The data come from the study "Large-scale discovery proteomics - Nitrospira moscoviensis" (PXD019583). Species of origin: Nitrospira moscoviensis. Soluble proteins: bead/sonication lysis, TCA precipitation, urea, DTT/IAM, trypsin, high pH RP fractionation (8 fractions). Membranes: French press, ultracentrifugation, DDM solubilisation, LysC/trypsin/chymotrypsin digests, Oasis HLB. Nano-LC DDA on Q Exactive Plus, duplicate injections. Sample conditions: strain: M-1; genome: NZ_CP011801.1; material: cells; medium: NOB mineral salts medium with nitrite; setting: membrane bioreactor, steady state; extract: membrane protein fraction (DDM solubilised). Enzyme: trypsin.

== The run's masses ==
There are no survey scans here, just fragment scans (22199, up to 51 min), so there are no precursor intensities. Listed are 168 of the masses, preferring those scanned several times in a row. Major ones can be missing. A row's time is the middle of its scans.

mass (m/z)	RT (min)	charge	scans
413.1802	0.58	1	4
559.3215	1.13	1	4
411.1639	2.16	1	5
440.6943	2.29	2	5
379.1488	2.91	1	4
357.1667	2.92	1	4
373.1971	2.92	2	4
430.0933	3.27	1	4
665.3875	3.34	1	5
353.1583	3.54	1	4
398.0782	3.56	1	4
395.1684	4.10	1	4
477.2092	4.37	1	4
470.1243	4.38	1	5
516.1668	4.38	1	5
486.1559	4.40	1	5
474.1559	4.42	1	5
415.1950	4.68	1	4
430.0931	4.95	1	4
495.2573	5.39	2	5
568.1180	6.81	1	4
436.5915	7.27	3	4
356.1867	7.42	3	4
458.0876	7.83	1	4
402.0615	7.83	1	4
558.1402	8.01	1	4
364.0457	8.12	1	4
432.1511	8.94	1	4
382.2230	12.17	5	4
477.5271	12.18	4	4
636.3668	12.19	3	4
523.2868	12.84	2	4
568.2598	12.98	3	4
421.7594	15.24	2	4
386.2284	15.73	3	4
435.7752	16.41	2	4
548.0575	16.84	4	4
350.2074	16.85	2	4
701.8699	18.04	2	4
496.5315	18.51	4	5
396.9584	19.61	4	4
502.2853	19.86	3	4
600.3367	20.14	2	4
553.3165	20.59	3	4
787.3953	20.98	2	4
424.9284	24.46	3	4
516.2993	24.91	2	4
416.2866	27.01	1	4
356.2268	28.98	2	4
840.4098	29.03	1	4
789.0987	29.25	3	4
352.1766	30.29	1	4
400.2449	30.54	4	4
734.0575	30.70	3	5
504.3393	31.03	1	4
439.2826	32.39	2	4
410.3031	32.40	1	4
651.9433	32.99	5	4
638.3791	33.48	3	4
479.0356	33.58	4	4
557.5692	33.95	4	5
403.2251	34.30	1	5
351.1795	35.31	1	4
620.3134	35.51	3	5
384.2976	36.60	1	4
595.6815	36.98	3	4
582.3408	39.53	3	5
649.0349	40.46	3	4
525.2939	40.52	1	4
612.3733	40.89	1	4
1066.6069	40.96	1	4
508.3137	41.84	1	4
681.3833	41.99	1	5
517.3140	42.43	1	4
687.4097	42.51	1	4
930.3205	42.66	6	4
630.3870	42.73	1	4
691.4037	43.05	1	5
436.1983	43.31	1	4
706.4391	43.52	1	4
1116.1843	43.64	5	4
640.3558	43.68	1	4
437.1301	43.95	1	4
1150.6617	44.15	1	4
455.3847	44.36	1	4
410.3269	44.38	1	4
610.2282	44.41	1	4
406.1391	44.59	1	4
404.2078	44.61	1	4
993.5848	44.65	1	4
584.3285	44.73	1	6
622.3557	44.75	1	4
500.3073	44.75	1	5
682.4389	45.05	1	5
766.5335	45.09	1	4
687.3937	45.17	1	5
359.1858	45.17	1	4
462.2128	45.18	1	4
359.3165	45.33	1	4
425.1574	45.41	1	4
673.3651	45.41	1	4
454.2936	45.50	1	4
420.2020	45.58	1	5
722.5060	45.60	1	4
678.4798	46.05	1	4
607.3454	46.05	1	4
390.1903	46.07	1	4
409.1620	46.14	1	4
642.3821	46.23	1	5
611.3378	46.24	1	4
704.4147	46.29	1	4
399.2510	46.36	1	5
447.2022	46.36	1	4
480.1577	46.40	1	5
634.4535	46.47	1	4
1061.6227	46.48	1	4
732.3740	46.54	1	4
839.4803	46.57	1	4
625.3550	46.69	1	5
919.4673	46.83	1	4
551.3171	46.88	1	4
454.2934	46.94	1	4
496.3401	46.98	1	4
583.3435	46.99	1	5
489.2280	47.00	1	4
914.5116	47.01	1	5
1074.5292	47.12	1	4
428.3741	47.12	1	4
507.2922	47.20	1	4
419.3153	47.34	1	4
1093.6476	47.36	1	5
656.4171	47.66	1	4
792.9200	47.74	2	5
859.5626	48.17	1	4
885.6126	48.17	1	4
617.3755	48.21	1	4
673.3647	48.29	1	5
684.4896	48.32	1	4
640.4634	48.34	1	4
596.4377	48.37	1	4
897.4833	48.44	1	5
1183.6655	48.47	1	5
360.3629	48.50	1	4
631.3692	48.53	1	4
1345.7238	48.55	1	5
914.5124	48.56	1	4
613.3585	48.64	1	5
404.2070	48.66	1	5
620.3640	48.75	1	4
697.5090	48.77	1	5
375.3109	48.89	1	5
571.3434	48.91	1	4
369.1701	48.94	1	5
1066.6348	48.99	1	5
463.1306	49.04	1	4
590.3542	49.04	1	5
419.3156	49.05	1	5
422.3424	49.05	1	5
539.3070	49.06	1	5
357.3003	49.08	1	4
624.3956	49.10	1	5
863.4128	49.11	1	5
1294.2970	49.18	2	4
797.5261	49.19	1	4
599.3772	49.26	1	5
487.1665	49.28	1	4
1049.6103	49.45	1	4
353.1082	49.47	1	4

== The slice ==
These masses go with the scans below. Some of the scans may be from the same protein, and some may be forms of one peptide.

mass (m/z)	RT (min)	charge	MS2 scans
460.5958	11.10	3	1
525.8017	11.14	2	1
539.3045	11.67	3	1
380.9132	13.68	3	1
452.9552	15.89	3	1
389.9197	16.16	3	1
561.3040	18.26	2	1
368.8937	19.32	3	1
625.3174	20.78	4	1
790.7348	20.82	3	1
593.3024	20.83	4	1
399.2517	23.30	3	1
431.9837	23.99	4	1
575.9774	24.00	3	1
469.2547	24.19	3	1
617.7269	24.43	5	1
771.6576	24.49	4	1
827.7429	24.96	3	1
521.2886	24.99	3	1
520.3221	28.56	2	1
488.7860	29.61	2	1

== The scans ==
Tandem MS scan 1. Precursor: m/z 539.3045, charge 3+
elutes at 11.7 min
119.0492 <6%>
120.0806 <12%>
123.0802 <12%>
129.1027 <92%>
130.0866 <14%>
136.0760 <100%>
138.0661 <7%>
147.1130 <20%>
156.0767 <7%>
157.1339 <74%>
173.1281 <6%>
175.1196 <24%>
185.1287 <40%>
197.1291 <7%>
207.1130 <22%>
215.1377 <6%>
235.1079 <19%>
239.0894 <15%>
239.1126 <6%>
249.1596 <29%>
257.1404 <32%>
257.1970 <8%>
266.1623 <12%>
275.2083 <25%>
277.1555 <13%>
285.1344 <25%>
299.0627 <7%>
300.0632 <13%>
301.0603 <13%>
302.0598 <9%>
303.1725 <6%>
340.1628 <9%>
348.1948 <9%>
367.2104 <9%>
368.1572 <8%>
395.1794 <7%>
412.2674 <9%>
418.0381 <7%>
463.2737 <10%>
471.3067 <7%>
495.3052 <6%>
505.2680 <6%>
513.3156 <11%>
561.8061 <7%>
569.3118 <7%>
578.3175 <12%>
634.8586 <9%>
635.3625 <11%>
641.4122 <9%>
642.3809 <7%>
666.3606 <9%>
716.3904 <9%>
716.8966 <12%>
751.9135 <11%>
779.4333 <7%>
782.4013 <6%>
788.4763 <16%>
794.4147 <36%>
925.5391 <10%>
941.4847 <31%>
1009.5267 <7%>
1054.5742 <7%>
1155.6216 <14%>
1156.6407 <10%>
Peaks accounted for: 147.1130 [y1 +K] | 275.2083 [y2 +K] | 412.2674 [y3 +H] | 513.3156 [y4 +T] | 641.4122 [y5 +K] | 788.4763 [y6 +F] | 925.5391 [y7 +H] | 463.2737 [y7^2] | 1054.5742 [y8 +E] | 1155.6216 [y9 +T] | 578.3175 [y9^2] | 634.8586 [y10^2 +L] | 716.3904 [y11^2 +Y] | 751.9135 [y12^2 +A] | 185.1287 [b2 +IA] | 348.1948 [b3 +Y] | 129.1027 [y1-H2O] | 130.0866 [y1-NH3] | 257.1970 [y2-H2O] | 495.3052 [y4-H2O] | 569.3118 [y9-H2O^2] | 157.1339 [a2] | 197.1291 [int. LT-H2O] | 207.1130 [int. AY-CO] | 215.1377 [int. LT] | 235.1079 [int. AY] | 239.1126 [int. TH] | 249.1596 [int. YL-CO] | 257.1404 [int. HF-CO] | 266.1623 [int. HK] | 277.1555 [int. YL] | 285.1344 [int. HF] | 367.2104 [int. KTH] | 368.1572 [int. TEH] | 120.0806 [immonium F] | 136.0760 [immonium Y] | 635.3625 [y10^2 13C] | 716.8966 [y11^2 13C]
First choice: IAYLTEHFKTHKK 99%

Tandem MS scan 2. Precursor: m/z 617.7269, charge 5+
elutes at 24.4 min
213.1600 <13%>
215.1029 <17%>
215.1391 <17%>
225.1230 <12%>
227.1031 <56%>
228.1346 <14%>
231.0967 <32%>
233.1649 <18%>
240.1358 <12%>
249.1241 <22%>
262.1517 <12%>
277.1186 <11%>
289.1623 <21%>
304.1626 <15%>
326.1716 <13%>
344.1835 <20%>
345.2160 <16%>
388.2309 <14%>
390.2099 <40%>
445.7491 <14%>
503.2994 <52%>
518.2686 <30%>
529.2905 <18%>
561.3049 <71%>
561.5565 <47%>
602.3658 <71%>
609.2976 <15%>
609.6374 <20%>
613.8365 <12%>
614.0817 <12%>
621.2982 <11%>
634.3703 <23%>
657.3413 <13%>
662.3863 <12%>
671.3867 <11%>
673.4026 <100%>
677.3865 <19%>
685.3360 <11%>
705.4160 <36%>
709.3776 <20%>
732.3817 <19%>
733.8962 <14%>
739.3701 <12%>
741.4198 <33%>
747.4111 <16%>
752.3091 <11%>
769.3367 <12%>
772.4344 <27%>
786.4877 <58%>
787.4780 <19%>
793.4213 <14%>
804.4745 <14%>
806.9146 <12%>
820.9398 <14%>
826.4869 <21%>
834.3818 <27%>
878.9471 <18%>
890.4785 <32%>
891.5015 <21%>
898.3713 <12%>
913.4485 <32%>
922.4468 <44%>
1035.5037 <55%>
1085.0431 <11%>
Peaks accounted for: 289.1623 [y2 +NR] | 390.2099 [y3 +T] | 503.2994 [y4 +L] | 602.3658 [y5 +V] | 673.4026 [y6 +A] | 786.4877 [y7 +I] | 793.4213 [y15^2] | 231.0967 [b2 +TE] | 344.1835 [b3 +L] | 806.9146 [b13^2] | 878.9471 [b15^2 +SG] | 922.4468 [b16^2 +S] | 1035.5037 [b18^2 +PE] | 1085.0431 [b19^2 +V] | 326.1716 [b3-H2O] | 913.4485 [b16-H2O^2]
First choice: TELIKQYRQHEADSGSPEVQIAVLTNR at M+2 98%

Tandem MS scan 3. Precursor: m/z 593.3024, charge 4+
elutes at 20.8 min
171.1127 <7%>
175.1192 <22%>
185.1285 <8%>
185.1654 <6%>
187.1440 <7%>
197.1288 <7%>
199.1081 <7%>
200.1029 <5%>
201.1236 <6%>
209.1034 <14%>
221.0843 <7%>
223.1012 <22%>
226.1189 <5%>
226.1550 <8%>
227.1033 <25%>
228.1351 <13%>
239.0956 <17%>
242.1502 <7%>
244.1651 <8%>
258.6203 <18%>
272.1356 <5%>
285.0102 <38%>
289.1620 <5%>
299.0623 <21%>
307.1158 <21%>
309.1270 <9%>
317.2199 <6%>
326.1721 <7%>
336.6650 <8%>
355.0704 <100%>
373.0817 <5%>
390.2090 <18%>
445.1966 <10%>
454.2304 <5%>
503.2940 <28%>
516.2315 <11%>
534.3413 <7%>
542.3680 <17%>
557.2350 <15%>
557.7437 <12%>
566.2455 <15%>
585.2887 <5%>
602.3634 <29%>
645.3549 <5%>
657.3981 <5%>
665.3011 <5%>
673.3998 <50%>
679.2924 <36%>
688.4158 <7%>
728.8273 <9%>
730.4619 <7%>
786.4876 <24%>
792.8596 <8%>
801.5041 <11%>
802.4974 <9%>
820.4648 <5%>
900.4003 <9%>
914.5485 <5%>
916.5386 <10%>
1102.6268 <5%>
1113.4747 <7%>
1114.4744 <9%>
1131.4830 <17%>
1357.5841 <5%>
Peaks accounted for: 175.1192 [y1 +R] | 289.1620 [y2 +N] | 390.2090 [y3 +T] | 503.2940 [y4 +L] | 602.3634 [y5 +V] | 673.3998 [y6 +A] | 786.4876 [y7 +I] | 914.5485 [y8 +Q] | 585.2887 [b4] | 900.4003 [b7 +EAD] | 1131.4830 [b10 +SGS] | 566.2455 [b10^2] | 1357.5841 [b12 +PE] | 679.2924 [b12^2] | 728.8273 [b13^2 +V] | 792.8596 [b14^2 +Q] | 272.1356 [y2-NH3] | 1113.4747 [b10-H2O] | 557.2350 [b10-H2O^2] | 326.1721 [int. PEV] | 454.2304 [int. PEVQ] | 1114.4744 [b10-H2O 13C]
First choice: YRQHEADSGSPEVQIAVLTNR 99%

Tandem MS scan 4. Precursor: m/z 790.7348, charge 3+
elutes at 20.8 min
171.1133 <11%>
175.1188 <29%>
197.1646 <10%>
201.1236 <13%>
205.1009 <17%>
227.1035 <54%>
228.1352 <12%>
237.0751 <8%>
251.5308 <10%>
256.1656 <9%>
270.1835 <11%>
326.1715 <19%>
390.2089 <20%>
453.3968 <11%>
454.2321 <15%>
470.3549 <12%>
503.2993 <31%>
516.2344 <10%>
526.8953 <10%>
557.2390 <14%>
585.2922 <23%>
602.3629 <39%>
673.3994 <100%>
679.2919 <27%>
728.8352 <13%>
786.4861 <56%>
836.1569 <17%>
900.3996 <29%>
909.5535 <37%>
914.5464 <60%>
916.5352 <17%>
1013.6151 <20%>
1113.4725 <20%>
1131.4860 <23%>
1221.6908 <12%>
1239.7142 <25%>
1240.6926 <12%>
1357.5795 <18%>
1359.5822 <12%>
Same neutral mass as scan 3, in a different charge state and at about the same time. The peaks in common include scan 3's b13^2, y1, y3, y4, y5, y6, y7 and y8.
Peaks accounted for: 175.1188 [y1 +R] | 390.2089 [y3 +TN] | 503.2993 [y4 +L] | 602.3629 [y5 +V] | 673.3994 [y6 +A] | 786.4861 [y7 +I] | 914.5464 [y8 +Q] | 1013.6151 [y9 +V] | 1239.7142 [y11 +PE] | 585.2922 [b4] | 900.3996 [b7 +EAD] | 1131.4860 [b10 +SGS] | 1357.5795 [b12 +PE] | 679.2919 [b12^2] | 728.8352 [b13^2 +V] | 1221.6908 [y11-H2O] | 1113.4725 [b10-H2O] | 557.2390 [b10-H2O^2] | 171.1133 [int. AV] | 227.1035 [int. PE] | 228.1352 [int. VQ] | 326.1715 [int. PEV] | 454.2321 [int. PEVQ]
First choice: YRQHEADSGSPEVQIAVLTNR 99%

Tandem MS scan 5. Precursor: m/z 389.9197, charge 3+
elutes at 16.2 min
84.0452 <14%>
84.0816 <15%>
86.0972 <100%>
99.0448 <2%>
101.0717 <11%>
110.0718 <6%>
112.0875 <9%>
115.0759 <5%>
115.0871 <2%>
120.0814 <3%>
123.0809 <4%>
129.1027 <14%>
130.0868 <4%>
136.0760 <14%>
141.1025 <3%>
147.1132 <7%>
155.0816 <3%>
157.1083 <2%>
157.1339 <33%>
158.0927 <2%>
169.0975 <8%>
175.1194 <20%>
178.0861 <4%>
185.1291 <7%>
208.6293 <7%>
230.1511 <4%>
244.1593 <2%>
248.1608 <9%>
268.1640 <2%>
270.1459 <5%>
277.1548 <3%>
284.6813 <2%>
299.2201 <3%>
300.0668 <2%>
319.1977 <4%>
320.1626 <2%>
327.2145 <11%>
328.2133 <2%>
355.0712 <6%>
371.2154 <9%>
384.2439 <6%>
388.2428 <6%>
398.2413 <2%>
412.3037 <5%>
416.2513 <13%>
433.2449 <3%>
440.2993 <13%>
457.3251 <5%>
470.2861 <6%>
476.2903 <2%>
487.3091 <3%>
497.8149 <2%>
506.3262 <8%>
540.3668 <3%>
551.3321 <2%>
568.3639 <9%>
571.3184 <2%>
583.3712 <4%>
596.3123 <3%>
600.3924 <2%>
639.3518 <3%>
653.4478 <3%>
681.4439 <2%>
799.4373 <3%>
Peaks accounted for: 175.1194 [y1 +R] | 388.2428 [y3 +GR] | 487.3091 [y4 +V] | 244.1593 [y4^2] | 600.3924 [y5 +L] | 506.3262 [y9^2] | 327.2145 [b3 +RGL] | 440.2993 [b4 +L] | 568.3639 [b5 +Q] | 284.6813 [b5^2] | 681.4439 [b6 +L] | 157.1083 [y1-H2O] | 158.0927 [y1-NH3] | 371.2154 [y3-NH3] | 470.2861 [y4-NH3] | 583.3712 [y5-NH3] | 497.8149 [y9-NH3^2] | 551.3321 [b5-NH3] | 299.2201 [a3] | 412.3037 [a4] | 540.3668 [a5] | 653.4478 [a6] | 384.2439 [precursor-NH3^3] | 398.2413 [int. QLVG] | 84.0452 [immonium Q-NH3] | 86.0972 [immonium L/I] | 101.0717 [immonium Q] | 112.0875 [immonium R-NH3]
First choice: RGLLQLVGRR 99%
Looks chimeric with: AKLYYIPATK [z=3] - 147.1132 [y1] | 248.1608 [y2] | 319.1977 [y3] | 416.2513 [y4] | 476.2903 [b4] | 639.3518 [b5]

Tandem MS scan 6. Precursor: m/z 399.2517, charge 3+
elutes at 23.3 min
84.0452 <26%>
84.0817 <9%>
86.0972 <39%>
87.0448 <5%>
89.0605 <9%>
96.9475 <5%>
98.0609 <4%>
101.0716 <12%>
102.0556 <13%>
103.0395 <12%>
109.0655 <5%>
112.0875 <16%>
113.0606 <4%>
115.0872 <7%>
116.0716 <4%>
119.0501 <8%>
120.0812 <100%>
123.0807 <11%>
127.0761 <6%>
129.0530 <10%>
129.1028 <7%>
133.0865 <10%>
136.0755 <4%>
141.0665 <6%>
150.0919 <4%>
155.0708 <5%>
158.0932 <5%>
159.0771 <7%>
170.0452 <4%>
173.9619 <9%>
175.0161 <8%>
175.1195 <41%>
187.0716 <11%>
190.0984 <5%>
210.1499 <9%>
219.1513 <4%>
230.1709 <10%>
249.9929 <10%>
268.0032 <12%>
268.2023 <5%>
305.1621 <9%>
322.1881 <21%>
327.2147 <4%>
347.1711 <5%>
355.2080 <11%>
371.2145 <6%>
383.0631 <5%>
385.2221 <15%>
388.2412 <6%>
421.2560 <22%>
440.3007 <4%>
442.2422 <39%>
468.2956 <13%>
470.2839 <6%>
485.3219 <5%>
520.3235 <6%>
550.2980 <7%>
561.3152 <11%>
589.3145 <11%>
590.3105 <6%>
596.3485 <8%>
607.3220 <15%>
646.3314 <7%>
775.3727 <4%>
Peaks accounted for: 175.1195 [y1 +R] | 388.2412 [y3 +GR] | 355.2080 [b3 +(+27.99)-RGL] | 468.2956 [b4 +L] | 596.3485 [b5 +Q] | 158.0932 [y1-NH3] | 371.2145 [y3-NH3] | 470.2839 [y4-NH3] | 327.2147 [a3] | 440.3007 [a4] | 84.0452 [immonium Q-NH3] | 86.0972 [immonium L/I] | 101.0716 [immonium Q] | 112.0875 [immonium R-NH3]
First choice: (+27.99)-RGLLQLVGRR 30% or anything else 70%

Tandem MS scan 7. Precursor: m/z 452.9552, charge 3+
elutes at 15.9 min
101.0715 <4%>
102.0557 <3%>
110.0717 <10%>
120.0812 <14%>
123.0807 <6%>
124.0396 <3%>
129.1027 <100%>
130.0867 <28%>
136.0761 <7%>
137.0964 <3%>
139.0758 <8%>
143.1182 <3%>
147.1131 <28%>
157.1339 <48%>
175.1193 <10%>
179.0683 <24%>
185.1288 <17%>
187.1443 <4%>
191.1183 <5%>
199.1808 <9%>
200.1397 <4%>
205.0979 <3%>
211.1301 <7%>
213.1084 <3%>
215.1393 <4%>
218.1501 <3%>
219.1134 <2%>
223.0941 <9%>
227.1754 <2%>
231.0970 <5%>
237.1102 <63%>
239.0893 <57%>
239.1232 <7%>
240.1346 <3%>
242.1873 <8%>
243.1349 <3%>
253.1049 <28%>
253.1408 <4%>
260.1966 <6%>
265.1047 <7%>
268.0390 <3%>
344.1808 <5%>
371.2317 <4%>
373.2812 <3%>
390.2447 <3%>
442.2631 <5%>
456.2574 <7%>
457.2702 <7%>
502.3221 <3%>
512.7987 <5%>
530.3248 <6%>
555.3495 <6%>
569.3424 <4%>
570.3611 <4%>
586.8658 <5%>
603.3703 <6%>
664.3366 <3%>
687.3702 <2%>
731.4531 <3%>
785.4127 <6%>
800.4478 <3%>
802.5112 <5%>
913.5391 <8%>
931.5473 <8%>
Peaks accounted for: 147.1131 [y1 +K] | 260.1966 [y2 +I] | 373.2812 [y3 +L] | 187.1443 [y3^2] | 502.3221 [y4 +E] | 603.3703 [y5 +T] | 802.5112 [y7 +AK] | 931.5473 [y8 +E] | 530.3248 [y9^2 +K] | 586.8658 [y10^2 +L] | 185.1288 [b2 +AL] | 555.3495 [b5 +LKE] | 129.1027 [y1-H2O] | 130.0867 [y1-NH3] | 242.1873 [y2-H2O] | 913.5391 [y8-H2O] | 457.2702 [y8-H2O^2] | 157.1339 [a2] | 344.1808 [int. TEL] | 371.2317 [int. LKE] | 442.2631 [int. LKEA] | 102.0557 [immonium E]
First choice: ALLKEAKTELIK 99%

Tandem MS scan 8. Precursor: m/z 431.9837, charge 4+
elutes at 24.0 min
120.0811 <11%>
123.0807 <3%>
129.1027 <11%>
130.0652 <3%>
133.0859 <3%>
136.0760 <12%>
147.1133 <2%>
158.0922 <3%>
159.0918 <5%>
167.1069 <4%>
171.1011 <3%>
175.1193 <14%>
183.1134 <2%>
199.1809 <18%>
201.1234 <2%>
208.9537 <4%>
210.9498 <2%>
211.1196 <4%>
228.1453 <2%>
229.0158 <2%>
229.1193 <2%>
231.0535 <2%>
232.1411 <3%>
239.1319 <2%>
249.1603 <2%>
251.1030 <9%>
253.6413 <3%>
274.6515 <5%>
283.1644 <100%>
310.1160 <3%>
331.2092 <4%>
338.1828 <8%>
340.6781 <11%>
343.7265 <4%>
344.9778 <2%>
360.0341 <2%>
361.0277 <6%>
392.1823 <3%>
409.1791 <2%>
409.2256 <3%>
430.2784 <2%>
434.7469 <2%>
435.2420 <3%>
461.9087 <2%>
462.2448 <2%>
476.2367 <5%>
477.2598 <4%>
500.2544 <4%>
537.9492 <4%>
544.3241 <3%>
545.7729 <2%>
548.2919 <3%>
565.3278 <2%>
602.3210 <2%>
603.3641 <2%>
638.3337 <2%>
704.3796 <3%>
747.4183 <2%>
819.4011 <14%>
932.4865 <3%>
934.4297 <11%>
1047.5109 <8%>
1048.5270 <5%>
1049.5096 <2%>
Peaks accounted for: 175.1193 [y1 +R] | 338.1828 [y2 +Y] | 283.1644 [y4^2 +AR] | 340.6781 [y5^2 +D] | 476.2367 [y8^2 +GVD] | 461.9087 [y11^3 +YLR] | 500.2544 [y12^3 +D] | 537.9492 [y13^3 +L] | 158.0922 [y1-NH3] | 477.2598 [y3-NH3] | 239.1319 [y3-NH3^2] | 548.2919 [y4-NH3] | 274.6515 [y4-NH3^2] | 545.7729 [y9-NH3^2] | 602.3210 [y10-NH3^2] | 199.1809 [a2] | 201.1234 [int. LD-CO] | 228.1453 [int. AR] | 229.1193 [int. LD] | 392.1823 [int. LDY] | 136.0760 [immonium Y] | 462.2448 [y11^3 13C]
First choice: LLDYLRGVDDARYR 98%

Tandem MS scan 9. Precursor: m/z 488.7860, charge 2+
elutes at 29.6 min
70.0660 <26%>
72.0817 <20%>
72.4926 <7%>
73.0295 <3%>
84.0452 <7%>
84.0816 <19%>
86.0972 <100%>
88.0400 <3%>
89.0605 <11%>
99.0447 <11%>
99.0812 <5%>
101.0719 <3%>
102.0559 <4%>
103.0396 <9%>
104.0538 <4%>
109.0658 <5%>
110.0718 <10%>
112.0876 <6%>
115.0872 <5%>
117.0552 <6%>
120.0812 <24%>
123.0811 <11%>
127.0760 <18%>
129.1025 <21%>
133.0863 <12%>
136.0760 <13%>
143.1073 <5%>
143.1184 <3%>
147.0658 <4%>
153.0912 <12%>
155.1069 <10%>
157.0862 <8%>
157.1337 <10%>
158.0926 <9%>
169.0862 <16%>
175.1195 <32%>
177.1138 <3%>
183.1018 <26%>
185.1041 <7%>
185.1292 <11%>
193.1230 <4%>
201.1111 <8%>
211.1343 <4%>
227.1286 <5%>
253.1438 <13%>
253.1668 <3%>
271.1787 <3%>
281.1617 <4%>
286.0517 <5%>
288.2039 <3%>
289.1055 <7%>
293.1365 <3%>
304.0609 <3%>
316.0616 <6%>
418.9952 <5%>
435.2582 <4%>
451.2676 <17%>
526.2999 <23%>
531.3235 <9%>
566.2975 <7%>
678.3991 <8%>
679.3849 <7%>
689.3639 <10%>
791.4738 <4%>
Peaks accounted for: 175.1195 [y1 +R] | 288.2039 [y2 +L] | 451.2676 [y3 +Y] | 566.2975 [y4 +D] | 679.3849 [y5 +L] | 185.1041 [b1 +(+27.99)-R] | 526.2999 [b4 +LLD] | 689.3639 [b5 +Y] | 158.0926 [y1-NH3] | 271.1787 [y2-NH3] | 281.1617 [b2-NH3] | 86.0972 [immonium L/I] | 88.0400 [immonium D] | 112.0876 [immonium R-NH3] | 136.0760 [immonium Y]
First choice: (+27.99)-RLLDYLR 85% or anything else 15%

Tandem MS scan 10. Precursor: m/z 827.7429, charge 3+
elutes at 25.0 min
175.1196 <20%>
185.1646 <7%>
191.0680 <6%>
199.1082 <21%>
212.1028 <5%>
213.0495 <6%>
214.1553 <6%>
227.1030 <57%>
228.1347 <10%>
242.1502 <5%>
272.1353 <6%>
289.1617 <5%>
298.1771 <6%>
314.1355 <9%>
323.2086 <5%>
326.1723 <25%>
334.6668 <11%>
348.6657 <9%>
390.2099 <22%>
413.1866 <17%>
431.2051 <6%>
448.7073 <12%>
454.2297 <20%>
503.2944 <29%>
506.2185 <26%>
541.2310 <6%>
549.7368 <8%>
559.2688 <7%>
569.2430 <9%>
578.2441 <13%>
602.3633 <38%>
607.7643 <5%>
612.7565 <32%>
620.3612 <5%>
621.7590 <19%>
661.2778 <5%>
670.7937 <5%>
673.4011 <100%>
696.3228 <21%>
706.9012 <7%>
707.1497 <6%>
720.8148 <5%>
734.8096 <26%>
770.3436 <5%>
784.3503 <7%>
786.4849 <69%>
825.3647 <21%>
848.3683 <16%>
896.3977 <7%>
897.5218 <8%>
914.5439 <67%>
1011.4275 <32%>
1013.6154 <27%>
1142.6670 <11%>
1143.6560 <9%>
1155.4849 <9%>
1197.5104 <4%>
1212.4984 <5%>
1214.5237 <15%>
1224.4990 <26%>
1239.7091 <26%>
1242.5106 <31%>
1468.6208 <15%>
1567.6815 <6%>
Against scan 4, this peptide measures about 111.02 Da heavier. The peaks in common include scan 4's y3, y4, y5, y6, y7, y8, y9 and y11. Shifted by that mass, divided by the ion's charge: scan 4's b4 to 696.3228 (b5 here), b7 to 1011.4275 (b8 here), b10 to 1242.5106 (b11 here), b12 to 1468.6208 (b13 here), b12^2 to 734.8096 (b13^2 here).
Peaks accounted for: 175.1196 [y1 +R] | 289.1617 [y2 +N] | 390.2099 [y3 +T] | 503.2944 [y4 +L] | 602.3633 [y5 +V] | 673.4011 [y6 +A] | 786.4849 [y7 +I] | 914.5439 [y8 +Q] | 1013.6154 [y9 +V] | 1142.6670 [y10 +E] | 1239.7091 [y11 +P] | 620.3612 [y11^2] | 431.2051 [b3 +(-17.03)-QYR] | 559.2688 [b4 +Q] | 696.3228 [b5 +H] | 348.6657 [b5^2] | 825.3647 [b6 +E] | 413.1866 [b6^2] | 896.3977 [b7 +A] | 448.7073 [b7^2] | 1011.4275 [b8 +D] | 506.2185 [b8^2] | 549.7368 [b9^2 +S] | 1155.4849 [b10 +G] | 578.2441 [b10^2] | 1242.5106 [b11 +S] | 621.7590 [b11^2] | 1468.6208 [b13 +PE] | 734.8096 [b13^2] | 1567.6815 [b14 +V] | 784.3503 [b14^2] | 848.3683 [b15^2 +Q] | 272.1353 [y2-NH3] | 897.5218 [y8-NH3] | 569.2430 [b10-H2O^2] | 1224.4990 [b11-H2O] | 612.7565 [b11-H2O^2] | 661.2778 [b12-H2O^2] | 1214.5237 [a11] | 199.1082 [int. PE-CO] | 214.1553 [int. QI-CO] | 227.1030 [int. PE] | 228.1347 [int. VQ] | 242.1502 [int. QI] | 314.1355 [int. SPE] | 326.1723 [int. PEV] | 454.2297 [int. PEVQ]
First choice: (-17.03)-QYRQHEADSGSPEVQIAVLTNR 99%

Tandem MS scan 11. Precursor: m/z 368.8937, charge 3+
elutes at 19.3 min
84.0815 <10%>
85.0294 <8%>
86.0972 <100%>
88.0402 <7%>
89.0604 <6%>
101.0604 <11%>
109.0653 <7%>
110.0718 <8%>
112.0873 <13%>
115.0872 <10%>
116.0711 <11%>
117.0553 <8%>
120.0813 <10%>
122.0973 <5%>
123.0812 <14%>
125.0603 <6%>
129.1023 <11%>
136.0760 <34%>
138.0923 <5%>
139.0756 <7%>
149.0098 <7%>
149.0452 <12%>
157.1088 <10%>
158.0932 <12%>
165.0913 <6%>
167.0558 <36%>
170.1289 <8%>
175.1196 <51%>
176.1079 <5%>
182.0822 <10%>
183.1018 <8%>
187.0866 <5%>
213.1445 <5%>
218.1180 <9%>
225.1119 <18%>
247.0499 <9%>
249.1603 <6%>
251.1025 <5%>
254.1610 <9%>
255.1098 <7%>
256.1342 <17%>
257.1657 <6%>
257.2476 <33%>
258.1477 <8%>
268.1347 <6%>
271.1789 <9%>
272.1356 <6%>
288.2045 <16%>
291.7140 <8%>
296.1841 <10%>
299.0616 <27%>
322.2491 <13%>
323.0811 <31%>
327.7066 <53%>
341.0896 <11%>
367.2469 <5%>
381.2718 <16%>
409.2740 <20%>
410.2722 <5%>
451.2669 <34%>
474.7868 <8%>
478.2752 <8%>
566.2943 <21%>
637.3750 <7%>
Relative to scan 9, this peptide measures about 128.10 Da heavier. Recurring here: that scan's y1, y2, y3 and y4.
Peaks accounted for: 175.1196 [y1 +R] | 288.2045 [y2 +L] | 451.2669 [y3 +Y] | 566.2943 [y4 +D] | 474.7868 [y7^2 +RLL] | 157.1088 [b2^2 +RR] | 327.7066 [b5^2 +LLD] | 158.0932 [y1-NH3] | 271.1789 [y2-NH3] | 296.1841 [b2-NH3] | 637.3750 [b5-NH3] | 86.0972 [immonium L/I] | 88.0402 [immonium D] | 112.0873 [immonium R-NH3] | 136.0760 [immonium Y]
First choice: RRLLDYLR 99%

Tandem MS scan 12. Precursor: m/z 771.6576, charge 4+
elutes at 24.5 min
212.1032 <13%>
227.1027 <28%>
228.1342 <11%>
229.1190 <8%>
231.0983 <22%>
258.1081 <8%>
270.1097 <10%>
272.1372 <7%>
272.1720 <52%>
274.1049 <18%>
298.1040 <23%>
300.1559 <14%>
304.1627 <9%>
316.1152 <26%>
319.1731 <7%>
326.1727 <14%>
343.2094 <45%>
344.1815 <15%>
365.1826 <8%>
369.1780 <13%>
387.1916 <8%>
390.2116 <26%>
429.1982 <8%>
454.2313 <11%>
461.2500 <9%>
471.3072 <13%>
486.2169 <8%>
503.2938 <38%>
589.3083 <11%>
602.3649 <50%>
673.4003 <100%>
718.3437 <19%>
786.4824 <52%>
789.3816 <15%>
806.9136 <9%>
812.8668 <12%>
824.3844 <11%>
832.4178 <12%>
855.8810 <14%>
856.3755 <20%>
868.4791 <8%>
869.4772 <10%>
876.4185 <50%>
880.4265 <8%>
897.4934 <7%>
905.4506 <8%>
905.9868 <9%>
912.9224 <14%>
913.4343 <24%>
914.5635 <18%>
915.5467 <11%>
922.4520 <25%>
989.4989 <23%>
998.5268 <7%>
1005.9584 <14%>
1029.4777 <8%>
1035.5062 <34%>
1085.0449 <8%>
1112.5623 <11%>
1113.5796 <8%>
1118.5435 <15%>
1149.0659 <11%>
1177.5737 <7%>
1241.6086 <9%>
Peaks accounted for: 390.2116 [y3 +TNR] | 503.2938 [y4 +L] | 602.3649 [y5 +V] | 673.4003 [y6 +A] | 786.4824 [y7 +I] | 231.0983 [b2 +TE] | 344.1815 [b3 +L] | 806.9136 [b13^2] | 922.4520 [b16^2 +SGS] | 1035.5062 [b18^2 +PE] | 1085.0449 [b19^2 +V] | 1149.0659 [b20^2 +Q] | 272.1372 [y2-NH3] | 326.1727 [b3-H2O] | 913.4343 [b16-H2O^2] | 274.1049 [int. ADS] | 298.1040 [int. EAD-H2O] | 316.1152 [int. EAD] | 454.2313 [int. PEVQ]
First choice: TELIKQYRQHEADSGSPEVQIAVLTNR at M+1 90%

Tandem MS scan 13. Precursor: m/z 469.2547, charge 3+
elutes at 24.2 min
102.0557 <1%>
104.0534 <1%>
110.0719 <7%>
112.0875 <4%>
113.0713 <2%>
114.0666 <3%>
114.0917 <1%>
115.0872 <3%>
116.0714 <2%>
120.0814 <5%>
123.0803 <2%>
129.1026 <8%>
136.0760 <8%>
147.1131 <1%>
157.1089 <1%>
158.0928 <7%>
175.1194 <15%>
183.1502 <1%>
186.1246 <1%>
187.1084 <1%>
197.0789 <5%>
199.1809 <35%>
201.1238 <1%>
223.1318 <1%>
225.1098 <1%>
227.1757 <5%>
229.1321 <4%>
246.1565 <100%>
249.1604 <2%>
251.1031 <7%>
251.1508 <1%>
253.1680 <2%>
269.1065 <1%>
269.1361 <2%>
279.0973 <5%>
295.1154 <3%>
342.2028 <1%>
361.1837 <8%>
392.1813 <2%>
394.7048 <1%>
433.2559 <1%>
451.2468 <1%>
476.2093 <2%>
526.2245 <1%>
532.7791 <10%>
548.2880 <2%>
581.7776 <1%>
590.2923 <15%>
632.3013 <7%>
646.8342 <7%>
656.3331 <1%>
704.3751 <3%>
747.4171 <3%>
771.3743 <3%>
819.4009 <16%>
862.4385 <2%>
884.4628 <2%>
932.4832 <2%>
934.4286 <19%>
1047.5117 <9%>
Peaks accounted for: 175.1194 [y1 +R] | 246.1565 [y2 +A] | 361.1837 [y3 +D] | 476.2093 [y4 +D] | 632.3013 [y6 +GV] | 394.7048 [y7^2 +R] | 451.2468 [y8^2 +L] | 532.7791 [y9^2 +Y] | 590.2923 [y10^2 +D] | 646.8342 [y11^2 +L] | 227.1757 [b2 +LL] | 342.2028 [b3 +D] | 157.1089 [y1-H2O] | 158.0928 [y1-NH3] | 229.1321 [y2-NH3] | 771.3743 [y7-NH3] | 884.4628 [y8-NH3] | 581.7776 [y10-NH3^2] | 199.1809 [a2] | 251.1031 [int. DY-CO] | 279.0973 [int. DY] | 392.1813 [int. LDY] | 433.2559 [int. YLR] | 112.0875 [immonium R-NH3] | 136.0760 [immonium Y]
First choice: LLDYLRGVDDAR 99%

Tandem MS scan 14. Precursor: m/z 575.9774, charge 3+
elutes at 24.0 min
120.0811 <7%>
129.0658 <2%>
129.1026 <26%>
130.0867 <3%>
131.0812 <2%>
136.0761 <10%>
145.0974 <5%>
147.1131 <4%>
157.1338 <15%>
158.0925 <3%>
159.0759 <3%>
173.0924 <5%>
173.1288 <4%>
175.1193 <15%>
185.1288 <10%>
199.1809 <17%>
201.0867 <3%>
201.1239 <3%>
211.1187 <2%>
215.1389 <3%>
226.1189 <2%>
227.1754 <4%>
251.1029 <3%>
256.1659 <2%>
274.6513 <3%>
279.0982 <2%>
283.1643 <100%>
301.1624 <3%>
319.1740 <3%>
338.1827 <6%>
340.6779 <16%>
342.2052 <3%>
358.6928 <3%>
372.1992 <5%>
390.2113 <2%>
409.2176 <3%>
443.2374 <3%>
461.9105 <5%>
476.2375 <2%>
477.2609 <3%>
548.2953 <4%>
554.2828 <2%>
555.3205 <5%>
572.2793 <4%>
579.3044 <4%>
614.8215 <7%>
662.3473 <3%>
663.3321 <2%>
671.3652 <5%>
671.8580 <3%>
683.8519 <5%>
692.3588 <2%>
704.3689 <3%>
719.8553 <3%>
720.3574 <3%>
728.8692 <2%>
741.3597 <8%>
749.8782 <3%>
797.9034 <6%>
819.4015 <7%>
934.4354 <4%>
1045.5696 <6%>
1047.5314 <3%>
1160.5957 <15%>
Peaks accounted for: 175.1193 [y1 +R] | 338.1827 [y2 +Y] | 283.1643 [y4^2 +AR] | 340.6779 [y5^2 +D] | 476.2375 [y8^2 +GVD] | 554.2828 [y9^2 +R] | 692.3588 [y11^2 +YL] | 461.9105 [y11^3] | 749.8782 [y12^2 +D] | 227.1754 [b2 +LL] | 342.2052 [b3 +D] | 1045.5696 [b9] | 1160.5957 [b10 +D] | 158.0925 [y1-NH3] | 477.2609 [y3-NH3] | 548.2953 [y4-NH3] | 274.6513 [y4-NH3^2] | 934.4354 [y8-NH3] | 683.8519 [y11-NH3^2] | 741.3597 [y12-NH3^2] | 797.9034 [y13-NH3^2] | 199.1809 [a2] | 251.1029 [int. DY-CO] | 279.0982 [int. DY] | 136.0761 [immonium Y]
First choice: LLDYLRGVDDARYR at M+1 99%

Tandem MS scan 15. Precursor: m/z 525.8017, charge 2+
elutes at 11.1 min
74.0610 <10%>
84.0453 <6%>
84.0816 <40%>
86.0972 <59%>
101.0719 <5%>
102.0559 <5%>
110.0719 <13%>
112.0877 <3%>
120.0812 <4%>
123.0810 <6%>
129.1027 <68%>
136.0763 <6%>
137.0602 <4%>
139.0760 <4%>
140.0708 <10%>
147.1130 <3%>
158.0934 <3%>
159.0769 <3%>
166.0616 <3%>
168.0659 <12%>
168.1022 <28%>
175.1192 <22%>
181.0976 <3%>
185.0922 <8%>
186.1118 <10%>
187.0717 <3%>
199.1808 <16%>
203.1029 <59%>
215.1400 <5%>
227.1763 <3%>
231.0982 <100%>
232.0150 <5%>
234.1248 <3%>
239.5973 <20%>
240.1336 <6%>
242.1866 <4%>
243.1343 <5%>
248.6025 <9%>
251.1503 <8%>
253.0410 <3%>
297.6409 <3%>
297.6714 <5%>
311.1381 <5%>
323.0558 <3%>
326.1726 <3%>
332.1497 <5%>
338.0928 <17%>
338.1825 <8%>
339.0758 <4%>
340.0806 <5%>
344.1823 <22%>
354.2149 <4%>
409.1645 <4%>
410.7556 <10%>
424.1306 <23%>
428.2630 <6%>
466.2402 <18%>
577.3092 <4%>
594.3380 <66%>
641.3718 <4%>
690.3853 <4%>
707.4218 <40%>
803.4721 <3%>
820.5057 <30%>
Peaks accounted for: 175.1192 [y1 +R] | 338.1825 [y2 +Y] | 466.2402 [y3 +Q] | 594.3380 [y4 +K] | 297.6714 [y4^2] | 707.4218 [y5 +I] | 354.2149 [y5^2] | 820.5057 [y6 +L] | 410.7556 [y6^2] | 231.0982 [b2 +TE] | 344.1823 [b3 +L] | 158.0934 [y1-NH3] | 577.3092 [y4-NH3] | 803.4721 [y6-NH3] | 326.1726 [b3-H2O] | 74.0610 [a1] | 203.1029 [a2] | 199.1808 [int. LI-CO] | 215.1400 [int. EL-CO] | 227.1763 [int. LI] | 242.1866 [int. IK] | 243.1343 [int. EL] | 84.0453 [immonium E-H2O] | 84.0816 [immonium K-NH3] | 86.0972 [immonium L/I] | 101.0719 [immonium Q] | 102.0559 [immonium E] | 112.0877 [immonium R-NH3] | 136.0763 [immonium Y]
First choice: TELIKQYR 99%

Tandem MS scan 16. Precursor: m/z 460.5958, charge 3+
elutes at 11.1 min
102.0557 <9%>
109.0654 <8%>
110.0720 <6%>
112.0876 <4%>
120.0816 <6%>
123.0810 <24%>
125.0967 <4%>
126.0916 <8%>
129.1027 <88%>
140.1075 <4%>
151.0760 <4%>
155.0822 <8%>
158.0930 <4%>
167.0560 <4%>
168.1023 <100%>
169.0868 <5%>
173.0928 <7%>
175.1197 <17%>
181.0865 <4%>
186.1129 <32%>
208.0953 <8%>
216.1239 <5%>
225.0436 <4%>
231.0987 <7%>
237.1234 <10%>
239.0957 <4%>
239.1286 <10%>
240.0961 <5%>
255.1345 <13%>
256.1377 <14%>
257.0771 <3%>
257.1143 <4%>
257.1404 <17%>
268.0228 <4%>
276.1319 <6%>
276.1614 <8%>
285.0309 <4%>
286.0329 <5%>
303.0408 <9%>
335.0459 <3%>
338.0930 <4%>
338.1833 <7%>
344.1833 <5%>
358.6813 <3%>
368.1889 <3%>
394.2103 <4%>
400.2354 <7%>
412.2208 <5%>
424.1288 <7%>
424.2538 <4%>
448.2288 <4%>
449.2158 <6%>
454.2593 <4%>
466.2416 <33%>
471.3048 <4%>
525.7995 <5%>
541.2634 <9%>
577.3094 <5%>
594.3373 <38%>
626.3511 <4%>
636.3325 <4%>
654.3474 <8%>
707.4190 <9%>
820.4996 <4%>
Peaks accounted for: 175.1197 [y1 +R] | 338.1833 [y2 +Y] | 466.2416 [y3 +Q] | 594.3373 [y4 +K] | 707.4190 [y5 +I] | 820.4996 [y6 +L] | 525.7995 [y8^2 +TE] | 158.0930 [y1-NH3] | 448.2288 [y3-H2O] | 449.2158 [y3-NH3] | 577.3094 [y4-NH3] | 412.2208 [b4-H2O] | 541.2634 [b5-H2O] | 654.3474 [b6-H2O] | 102.0557 [a1] | 173.0928 [a2] | 454.2593 [precursor-H2O^3] | 344.1833 [int. TEL] | 112.0876 [immonium R-NH3]
First choice: EAKTELIKQYR at M+1 99%

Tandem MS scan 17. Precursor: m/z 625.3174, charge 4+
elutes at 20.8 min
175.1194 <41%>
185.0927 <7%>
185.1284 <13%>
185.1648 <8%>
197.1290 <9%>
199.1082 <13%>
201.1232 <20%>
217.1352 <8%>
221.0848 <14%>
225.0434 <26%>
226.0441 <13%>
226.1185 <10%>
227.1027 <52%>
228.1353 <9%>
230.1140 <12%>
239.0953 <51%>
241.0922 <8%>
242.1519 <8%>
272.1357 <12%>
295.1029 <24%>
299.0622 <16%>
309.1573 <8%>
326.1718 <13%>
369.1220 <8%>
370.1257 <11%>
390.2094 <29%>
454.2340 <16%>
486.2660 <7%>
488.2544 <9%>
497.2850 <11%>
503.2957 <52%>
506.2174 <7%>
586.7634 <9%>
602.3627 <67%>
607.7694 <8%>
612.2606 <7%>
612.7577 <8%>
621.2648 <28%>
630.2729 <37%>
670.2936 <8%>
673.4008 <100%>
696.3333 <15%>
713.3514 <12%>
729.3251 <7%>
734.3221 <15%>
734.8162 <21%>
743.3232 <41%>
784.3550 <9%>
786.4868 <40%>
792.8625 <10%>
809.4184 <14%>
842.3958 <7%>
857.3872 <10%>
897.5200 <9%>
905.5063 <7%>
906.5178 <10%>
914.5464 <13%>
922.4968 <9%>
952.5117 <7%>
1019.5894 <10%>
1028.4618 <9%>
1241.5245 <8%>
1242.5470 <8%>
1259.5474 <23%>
Compared with scan 10, the neutral mass is about 17.03 Da heavier. Shared peaks include that scan's y1, y3, y4, y5, y6, y7 and y8. Shifted by that mass, divided by the ion's charge: scan 10's b5 to 713.3514, b6 to 842.3958, b8 to 1028.4618, b10^2 to 586.7634, b11 to 1259.5474.
Peaks accounted for: 175.1194 [y1 +R] | 390.2094 [y3 +TN] | 503.2957 [y4 +L] | 602.3627 [y5 +V] | 673.4008 [y6 +A] | 786.4868 [y7 +I] | 914.5464 [y8 +Q] | 713.3514 [b5] | 842.3958 [b6 +E] | 1028.4618 [b8 +AD] | 586.7634 [b10^2 +SG] | 1259.5474 [b11 +S] | 630.2729 [b11^2] | 743.3232 [b13^2 +PE] | 792.8625 [b14^2 +V] | 272.1357 [y2-NH3] | 486.2660 [y4-NH3] | 897.5200 [y8-NH3] | 696.3333 [b5-NH3] | 506.2174 [b8-NH3^2] | 1241.5245 [b11-H2O] | 621.2648 [b11-H2O^2] | 670.2936 [b12-NH3^2] | 734.3221 [b13-H2O^2] | 734.8162 [b13-NH3^2] | 784.3550 [b14-NH3^2] | 185.0927 [int. SP] | 185.1284 [int. IA] | 199.1082 [int. PE-CO] | 227.1027 [int. PE] | 228.1353 [int. VQ] | 242.1519 [int. QI] | 326.1718 [int. PEV] | 454.2340 [int. PEVQ]
First choice: QYRQHEADSGSPEVQIAVLTNR 99%

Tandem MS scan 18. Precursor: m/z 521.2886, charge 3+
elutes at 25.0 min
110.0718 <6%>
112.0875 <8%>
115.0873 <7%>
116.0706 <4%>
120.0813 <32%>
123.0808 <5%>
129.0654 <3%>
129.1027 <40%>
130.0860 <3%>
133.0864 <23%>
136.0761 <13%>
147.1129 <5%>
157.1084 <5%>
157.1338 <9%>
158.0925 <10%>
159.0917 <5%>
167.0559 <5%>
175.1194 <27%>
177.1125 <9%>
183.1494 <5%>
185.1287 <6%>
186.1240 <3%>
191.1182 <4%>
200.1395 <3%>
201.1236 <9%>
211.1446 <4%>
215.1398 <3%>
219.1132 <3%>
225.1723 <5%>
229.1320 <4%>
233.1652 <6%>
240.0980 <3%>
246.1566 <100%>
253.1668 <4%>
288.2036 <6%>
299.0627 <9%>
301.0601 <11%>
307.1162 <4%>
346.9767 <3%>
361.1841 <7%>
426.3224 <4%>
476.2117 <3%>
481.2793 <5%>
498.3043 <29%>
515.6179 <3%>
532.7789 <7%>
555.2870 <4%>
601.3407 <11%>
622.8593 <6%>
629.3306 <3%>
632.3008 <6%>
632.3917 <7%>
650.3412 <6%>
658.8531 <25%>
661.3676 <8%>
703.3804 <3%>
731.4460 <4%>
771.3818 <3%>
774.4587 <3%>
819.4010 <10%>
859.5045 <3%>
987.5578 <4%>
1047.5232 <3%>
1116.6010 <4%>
Relative to scan 13, the neutral mass is about 156.10 Da heavier. Recurring here: that scan's y1, y2, y3, y4, y6 and y9^2. Shifted by that mass: scan 13's b3 to 498.3043 (b4 here).
Peaks accounted for: 175.1194 [y1 +R] | 246.1566 [y2 +A] | 361.1841 [y3 +D] | 476.2117 [y4 +D] | 632.3008 [y6 +GV] | 532.7789 [y9^2 +YLR] | 703.3804 [y12^2 +LLD] | 498.3043 [b4] | 661.3676 [b5 +Y] | 774.4587 [b6 +L] | 601.3407 [b10^2] | 658.8531 [b11^2 +D] | 157.1084 [y1-H2O] | 158.0925 [y1-NH3] | 229.1320 [y2-NH3] | 771.3818 [y7-NH3] | 1047.5232 [y9-NH3] | 253.1668 [b2-NH3] | 481.2793 [b4-NH3] | 650.3412 [b11-NH3^2] | 112.0875 [immonium R-NH3] | 136.0761 [immonium Y]
First choice: RLLDYLRGVDDAR 99%
Looks chimeric with: IAFLEQQVSELKR [z=3] - 185.1287 [b2] | 731.4460 [y6] | 859.5045 [y7] | 987.5578 [y8] | 1116.6010 [y9]

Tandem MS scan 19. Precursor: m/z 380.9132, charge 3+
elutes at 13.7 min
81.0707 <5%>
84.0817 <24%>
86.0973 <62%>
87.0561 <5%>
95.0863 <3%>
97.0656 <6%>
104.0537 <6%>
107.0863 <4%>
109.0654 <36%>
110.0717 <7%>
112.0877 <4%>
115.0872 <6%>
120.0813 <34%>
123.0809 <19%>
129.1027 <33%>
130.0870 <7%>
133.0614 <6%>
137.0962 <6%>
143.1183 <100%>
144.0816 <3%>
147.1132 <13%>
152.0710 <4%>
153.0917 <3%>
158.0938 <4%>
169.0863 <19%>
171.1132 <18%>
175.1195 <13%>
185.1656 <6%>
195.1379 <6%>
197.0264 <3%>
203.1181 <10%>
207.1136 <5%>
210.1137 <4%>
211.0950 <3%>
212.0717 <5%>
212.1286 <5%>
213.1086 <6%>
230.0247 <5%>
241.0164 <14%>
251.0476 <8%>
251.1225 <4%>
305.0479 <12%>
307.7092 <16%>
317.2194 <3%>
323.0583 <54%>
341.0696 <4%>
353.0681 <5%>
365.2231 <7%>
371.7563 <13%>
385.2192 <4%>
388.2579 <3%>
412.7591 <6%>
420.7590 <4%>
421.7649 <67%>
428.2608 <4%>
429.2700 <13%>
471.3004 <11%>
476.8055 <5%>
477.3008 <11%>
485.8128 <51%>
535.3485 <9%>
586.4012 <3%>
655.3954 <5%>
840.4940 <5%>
Peaks accounted for: 147.1132 [y1 +K] | 586.4012 [y5] | 371.7563 [y6^2 +R] | 429.2700 [y7^2 +D] | 485.8128 [y8^2 +I] | 535.3485 [y9^2 +V] | 171.1132 [b2 +AV] | 129.1027 [y1-H2O] | 130.0870 [y1-NH3] | 420.7590 [y7-NH3^2] | 476.8055 [y8-H2O^2] | 477.3008 [y8-NH3^2] | 143.1183 [a2] | 385.2192 [int. IDR] | 84.0817 [immonium K-NH3] | 86.0973 [immonium L/I] | 112.0877 [immonium R-NH3]
First choice: AVIDRLGIRK 99%

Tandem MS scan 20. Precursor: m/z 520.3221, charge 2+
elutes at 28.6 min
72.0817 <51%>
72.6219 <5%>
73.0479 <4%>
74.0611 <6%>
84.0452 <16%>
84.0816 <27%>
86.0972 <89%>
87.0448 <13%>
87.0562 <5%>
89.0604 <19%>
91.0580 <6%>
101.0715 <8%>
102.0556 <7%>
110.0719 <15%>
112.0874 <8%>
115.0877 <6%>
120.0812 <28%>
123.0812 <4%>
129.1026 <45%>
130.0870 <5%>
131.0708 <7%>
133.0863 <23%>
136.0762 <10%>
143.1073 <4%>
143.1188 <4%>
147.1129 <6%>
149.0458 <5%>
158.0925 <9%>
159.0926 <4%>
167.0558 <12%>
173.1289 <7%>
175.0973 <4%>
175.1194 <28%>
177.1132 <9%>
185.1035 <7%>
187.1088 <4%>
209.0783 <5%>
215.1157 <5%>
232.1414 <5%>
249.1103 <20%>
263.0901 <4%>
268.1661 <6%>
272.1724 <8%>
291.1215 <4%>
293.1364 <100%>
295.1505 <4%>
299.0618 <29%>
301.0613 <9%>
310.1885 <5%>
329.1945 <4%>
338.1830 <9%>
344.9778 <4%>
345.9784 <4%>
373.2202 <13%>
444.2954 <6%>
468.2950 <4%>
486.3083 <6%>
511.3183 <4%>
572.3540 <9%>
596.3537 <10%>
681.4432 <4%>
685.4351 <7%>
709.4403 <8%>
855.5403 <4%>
Peaks accounted for: 175.1194 [y1 +R] | 232.1414 [y2 +G] | 444.2954 [y4 +LV] | 572.3540 [y5 +Q] | 685.4351 [y6 +L] | 855.5403 [y8 +GL] | 185.1035 [b1 +(+27.99)-R] | 468.2950 [b4 +GLL] | 596.3537 [b5 +Q] | 709.4403 [b6 +L] | 158.0925 [y1-NH3] | 215.1157 [y2-NH3] | 338.1830 [b3-NH3] | 681.4432 [a6] | 511.3183 [precursor-H2O^2] | 72.0817 [immonium V] | 84.0452 [immonium Q-NH3] | 86.0972 [immonium L/I] | 101.0715 [immonium Q] | 112.0874 [immonium R-NH3]
First choice: (+27.99)-RGLLQLVGR 85% or anything else 15%

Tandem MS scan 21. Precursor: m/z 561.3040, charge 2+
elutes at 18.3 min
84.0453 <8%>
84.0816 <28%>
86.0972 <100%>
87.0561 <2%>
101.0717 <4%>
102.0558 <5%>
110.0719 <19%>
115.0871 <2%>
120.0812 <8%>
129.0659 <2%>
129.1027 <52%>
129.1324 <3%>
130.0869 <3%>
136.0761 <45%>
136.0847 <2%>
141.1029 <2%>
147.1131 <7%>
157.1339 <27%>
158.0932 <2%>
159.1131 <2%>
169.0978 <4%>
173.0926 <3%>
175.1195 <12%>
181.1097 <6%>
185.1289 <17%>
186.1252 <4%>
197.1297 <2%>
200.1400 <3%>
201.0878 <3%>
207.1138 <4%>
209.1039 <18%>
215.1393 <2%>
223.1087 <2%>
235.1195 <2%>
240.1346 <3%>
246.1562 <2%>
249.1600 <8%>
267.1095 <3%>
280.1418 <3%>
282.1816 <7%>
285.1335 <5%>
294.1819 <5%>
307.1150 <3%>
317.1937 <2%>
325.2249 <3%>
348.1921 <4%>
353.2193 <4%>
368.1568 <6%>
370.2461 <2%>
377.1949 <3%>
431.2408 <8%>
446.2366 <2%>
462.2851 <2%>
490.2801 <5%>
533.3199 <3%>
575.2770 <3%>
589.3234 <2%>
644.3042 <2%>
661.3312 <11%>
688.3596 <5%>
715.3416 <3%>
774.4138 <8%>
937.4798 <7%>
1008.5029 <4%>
Relative to scan 1, this peptide measures about 494.30 Da lighter. Shared peaks include scan 1's b2, b3 and y1. Moved by the same mass: scan 1's y6 to 294.1819 (y2 here), y7 to 431.2408 (y3 here), y9 to 661.3312 (y5 here).
Peaks accounted for: 147.1131 [y1 +K] | 294.1819 [y2 +F] | 431.2408 [y3 +H] | 661.3312 [y5 +TE] | 774.4138 [y6 +L] | 937.4798 [y7 +Y] | 185.1289 [b2 +IA] | 348.1921 [b3 +Y] | 129.1027 [y1-H2O] | 130.0869 [y1-NH3] | 644.3042 [y5-NH3] | 157.1339 [a2] | 197.1297 [int. LT-H2O] | 215.1393 [int. LT] | 267.1095 [int. EH] | 285.1335 [int. HF] | 368.1568 [int. TEH] | 84.0453 [immonium E-H2O] | 84.0816 [immonium K-NH3] | 86.0972 [immonium L/I] | 102.0558 [immonium E] | 110.0719 [immonium H] | 120.0812 [immonium F] | 136.0761 [immonium Y]
First choice: IAYLTEHFK 99%

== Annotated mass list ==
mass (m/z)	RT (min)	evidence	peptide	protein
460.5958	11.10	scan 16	EAKTELIKQYR at M+1	rpsO
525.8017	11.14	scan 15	TELIKQYR	rpsO
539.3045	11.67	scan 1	IAYLTEHFKTHKK	rpsO
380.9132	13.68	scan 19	AVIDRLGIRK	rpsO
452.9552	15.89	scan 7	ALLKEAKTELIK	rpsO
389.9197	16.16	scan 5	RGLLQLVGRR	rpsO
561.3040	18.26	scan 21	IAYLTEHFK	rpsO
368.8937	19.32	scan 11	RRLLDYLR	rpsO
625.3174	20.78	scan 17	QYRQHEADSGSPEVQIAVLTNR	rpsO
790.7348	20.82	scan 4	YRQHEADSGSPEVQIAVLTNR	rpsO
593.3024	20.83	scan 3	YRQHEADSGSPEVQIAVLTNR	rpsO
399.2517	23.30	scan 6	(+27.99)-RGLLQLVGRR (only a guess)	rpsO, if the peptide is right
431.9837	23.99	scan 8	LLDYLRGVDDARYR	rpsO
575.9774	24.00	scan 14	LLDYLRGVDDARYR at M+1	rpsO
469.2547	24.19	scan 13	LLDYLRGVDDAR	rpsO
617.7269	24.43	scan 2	TELIKQYRQHEADSGSPEVQIAVLTNR at M+2	rpsO
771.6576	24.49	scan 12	TELIKQYRQHEADSGSPEVQIAVLTNR at M+1	rpsO
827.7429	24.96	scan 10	(-17.03)-QYRQHEADSGSPEVQIAVLTNR	rpsO
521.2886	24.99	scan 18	RLLDYLRGVDDAR	rpsO
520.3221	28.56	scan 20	(+27.99)-RGLLQLVGR	rpsO
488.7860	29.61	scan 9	(+27.99)-RLLDYLR	rpsO

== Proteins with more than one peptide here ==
- Scans 1, 2, 3, 4, 5, 7, 8, 9, 10, 11, 12, 13, 14, 15, 16, 17, 18, 19, 20 and 21: 16 peptides of Small ribosomal subunit protein uS15 (rpsO, A0A0K2GIR7). These scans cover residues 2-48 and 54-89 of its 89 residues. Scan 6 may belong here too.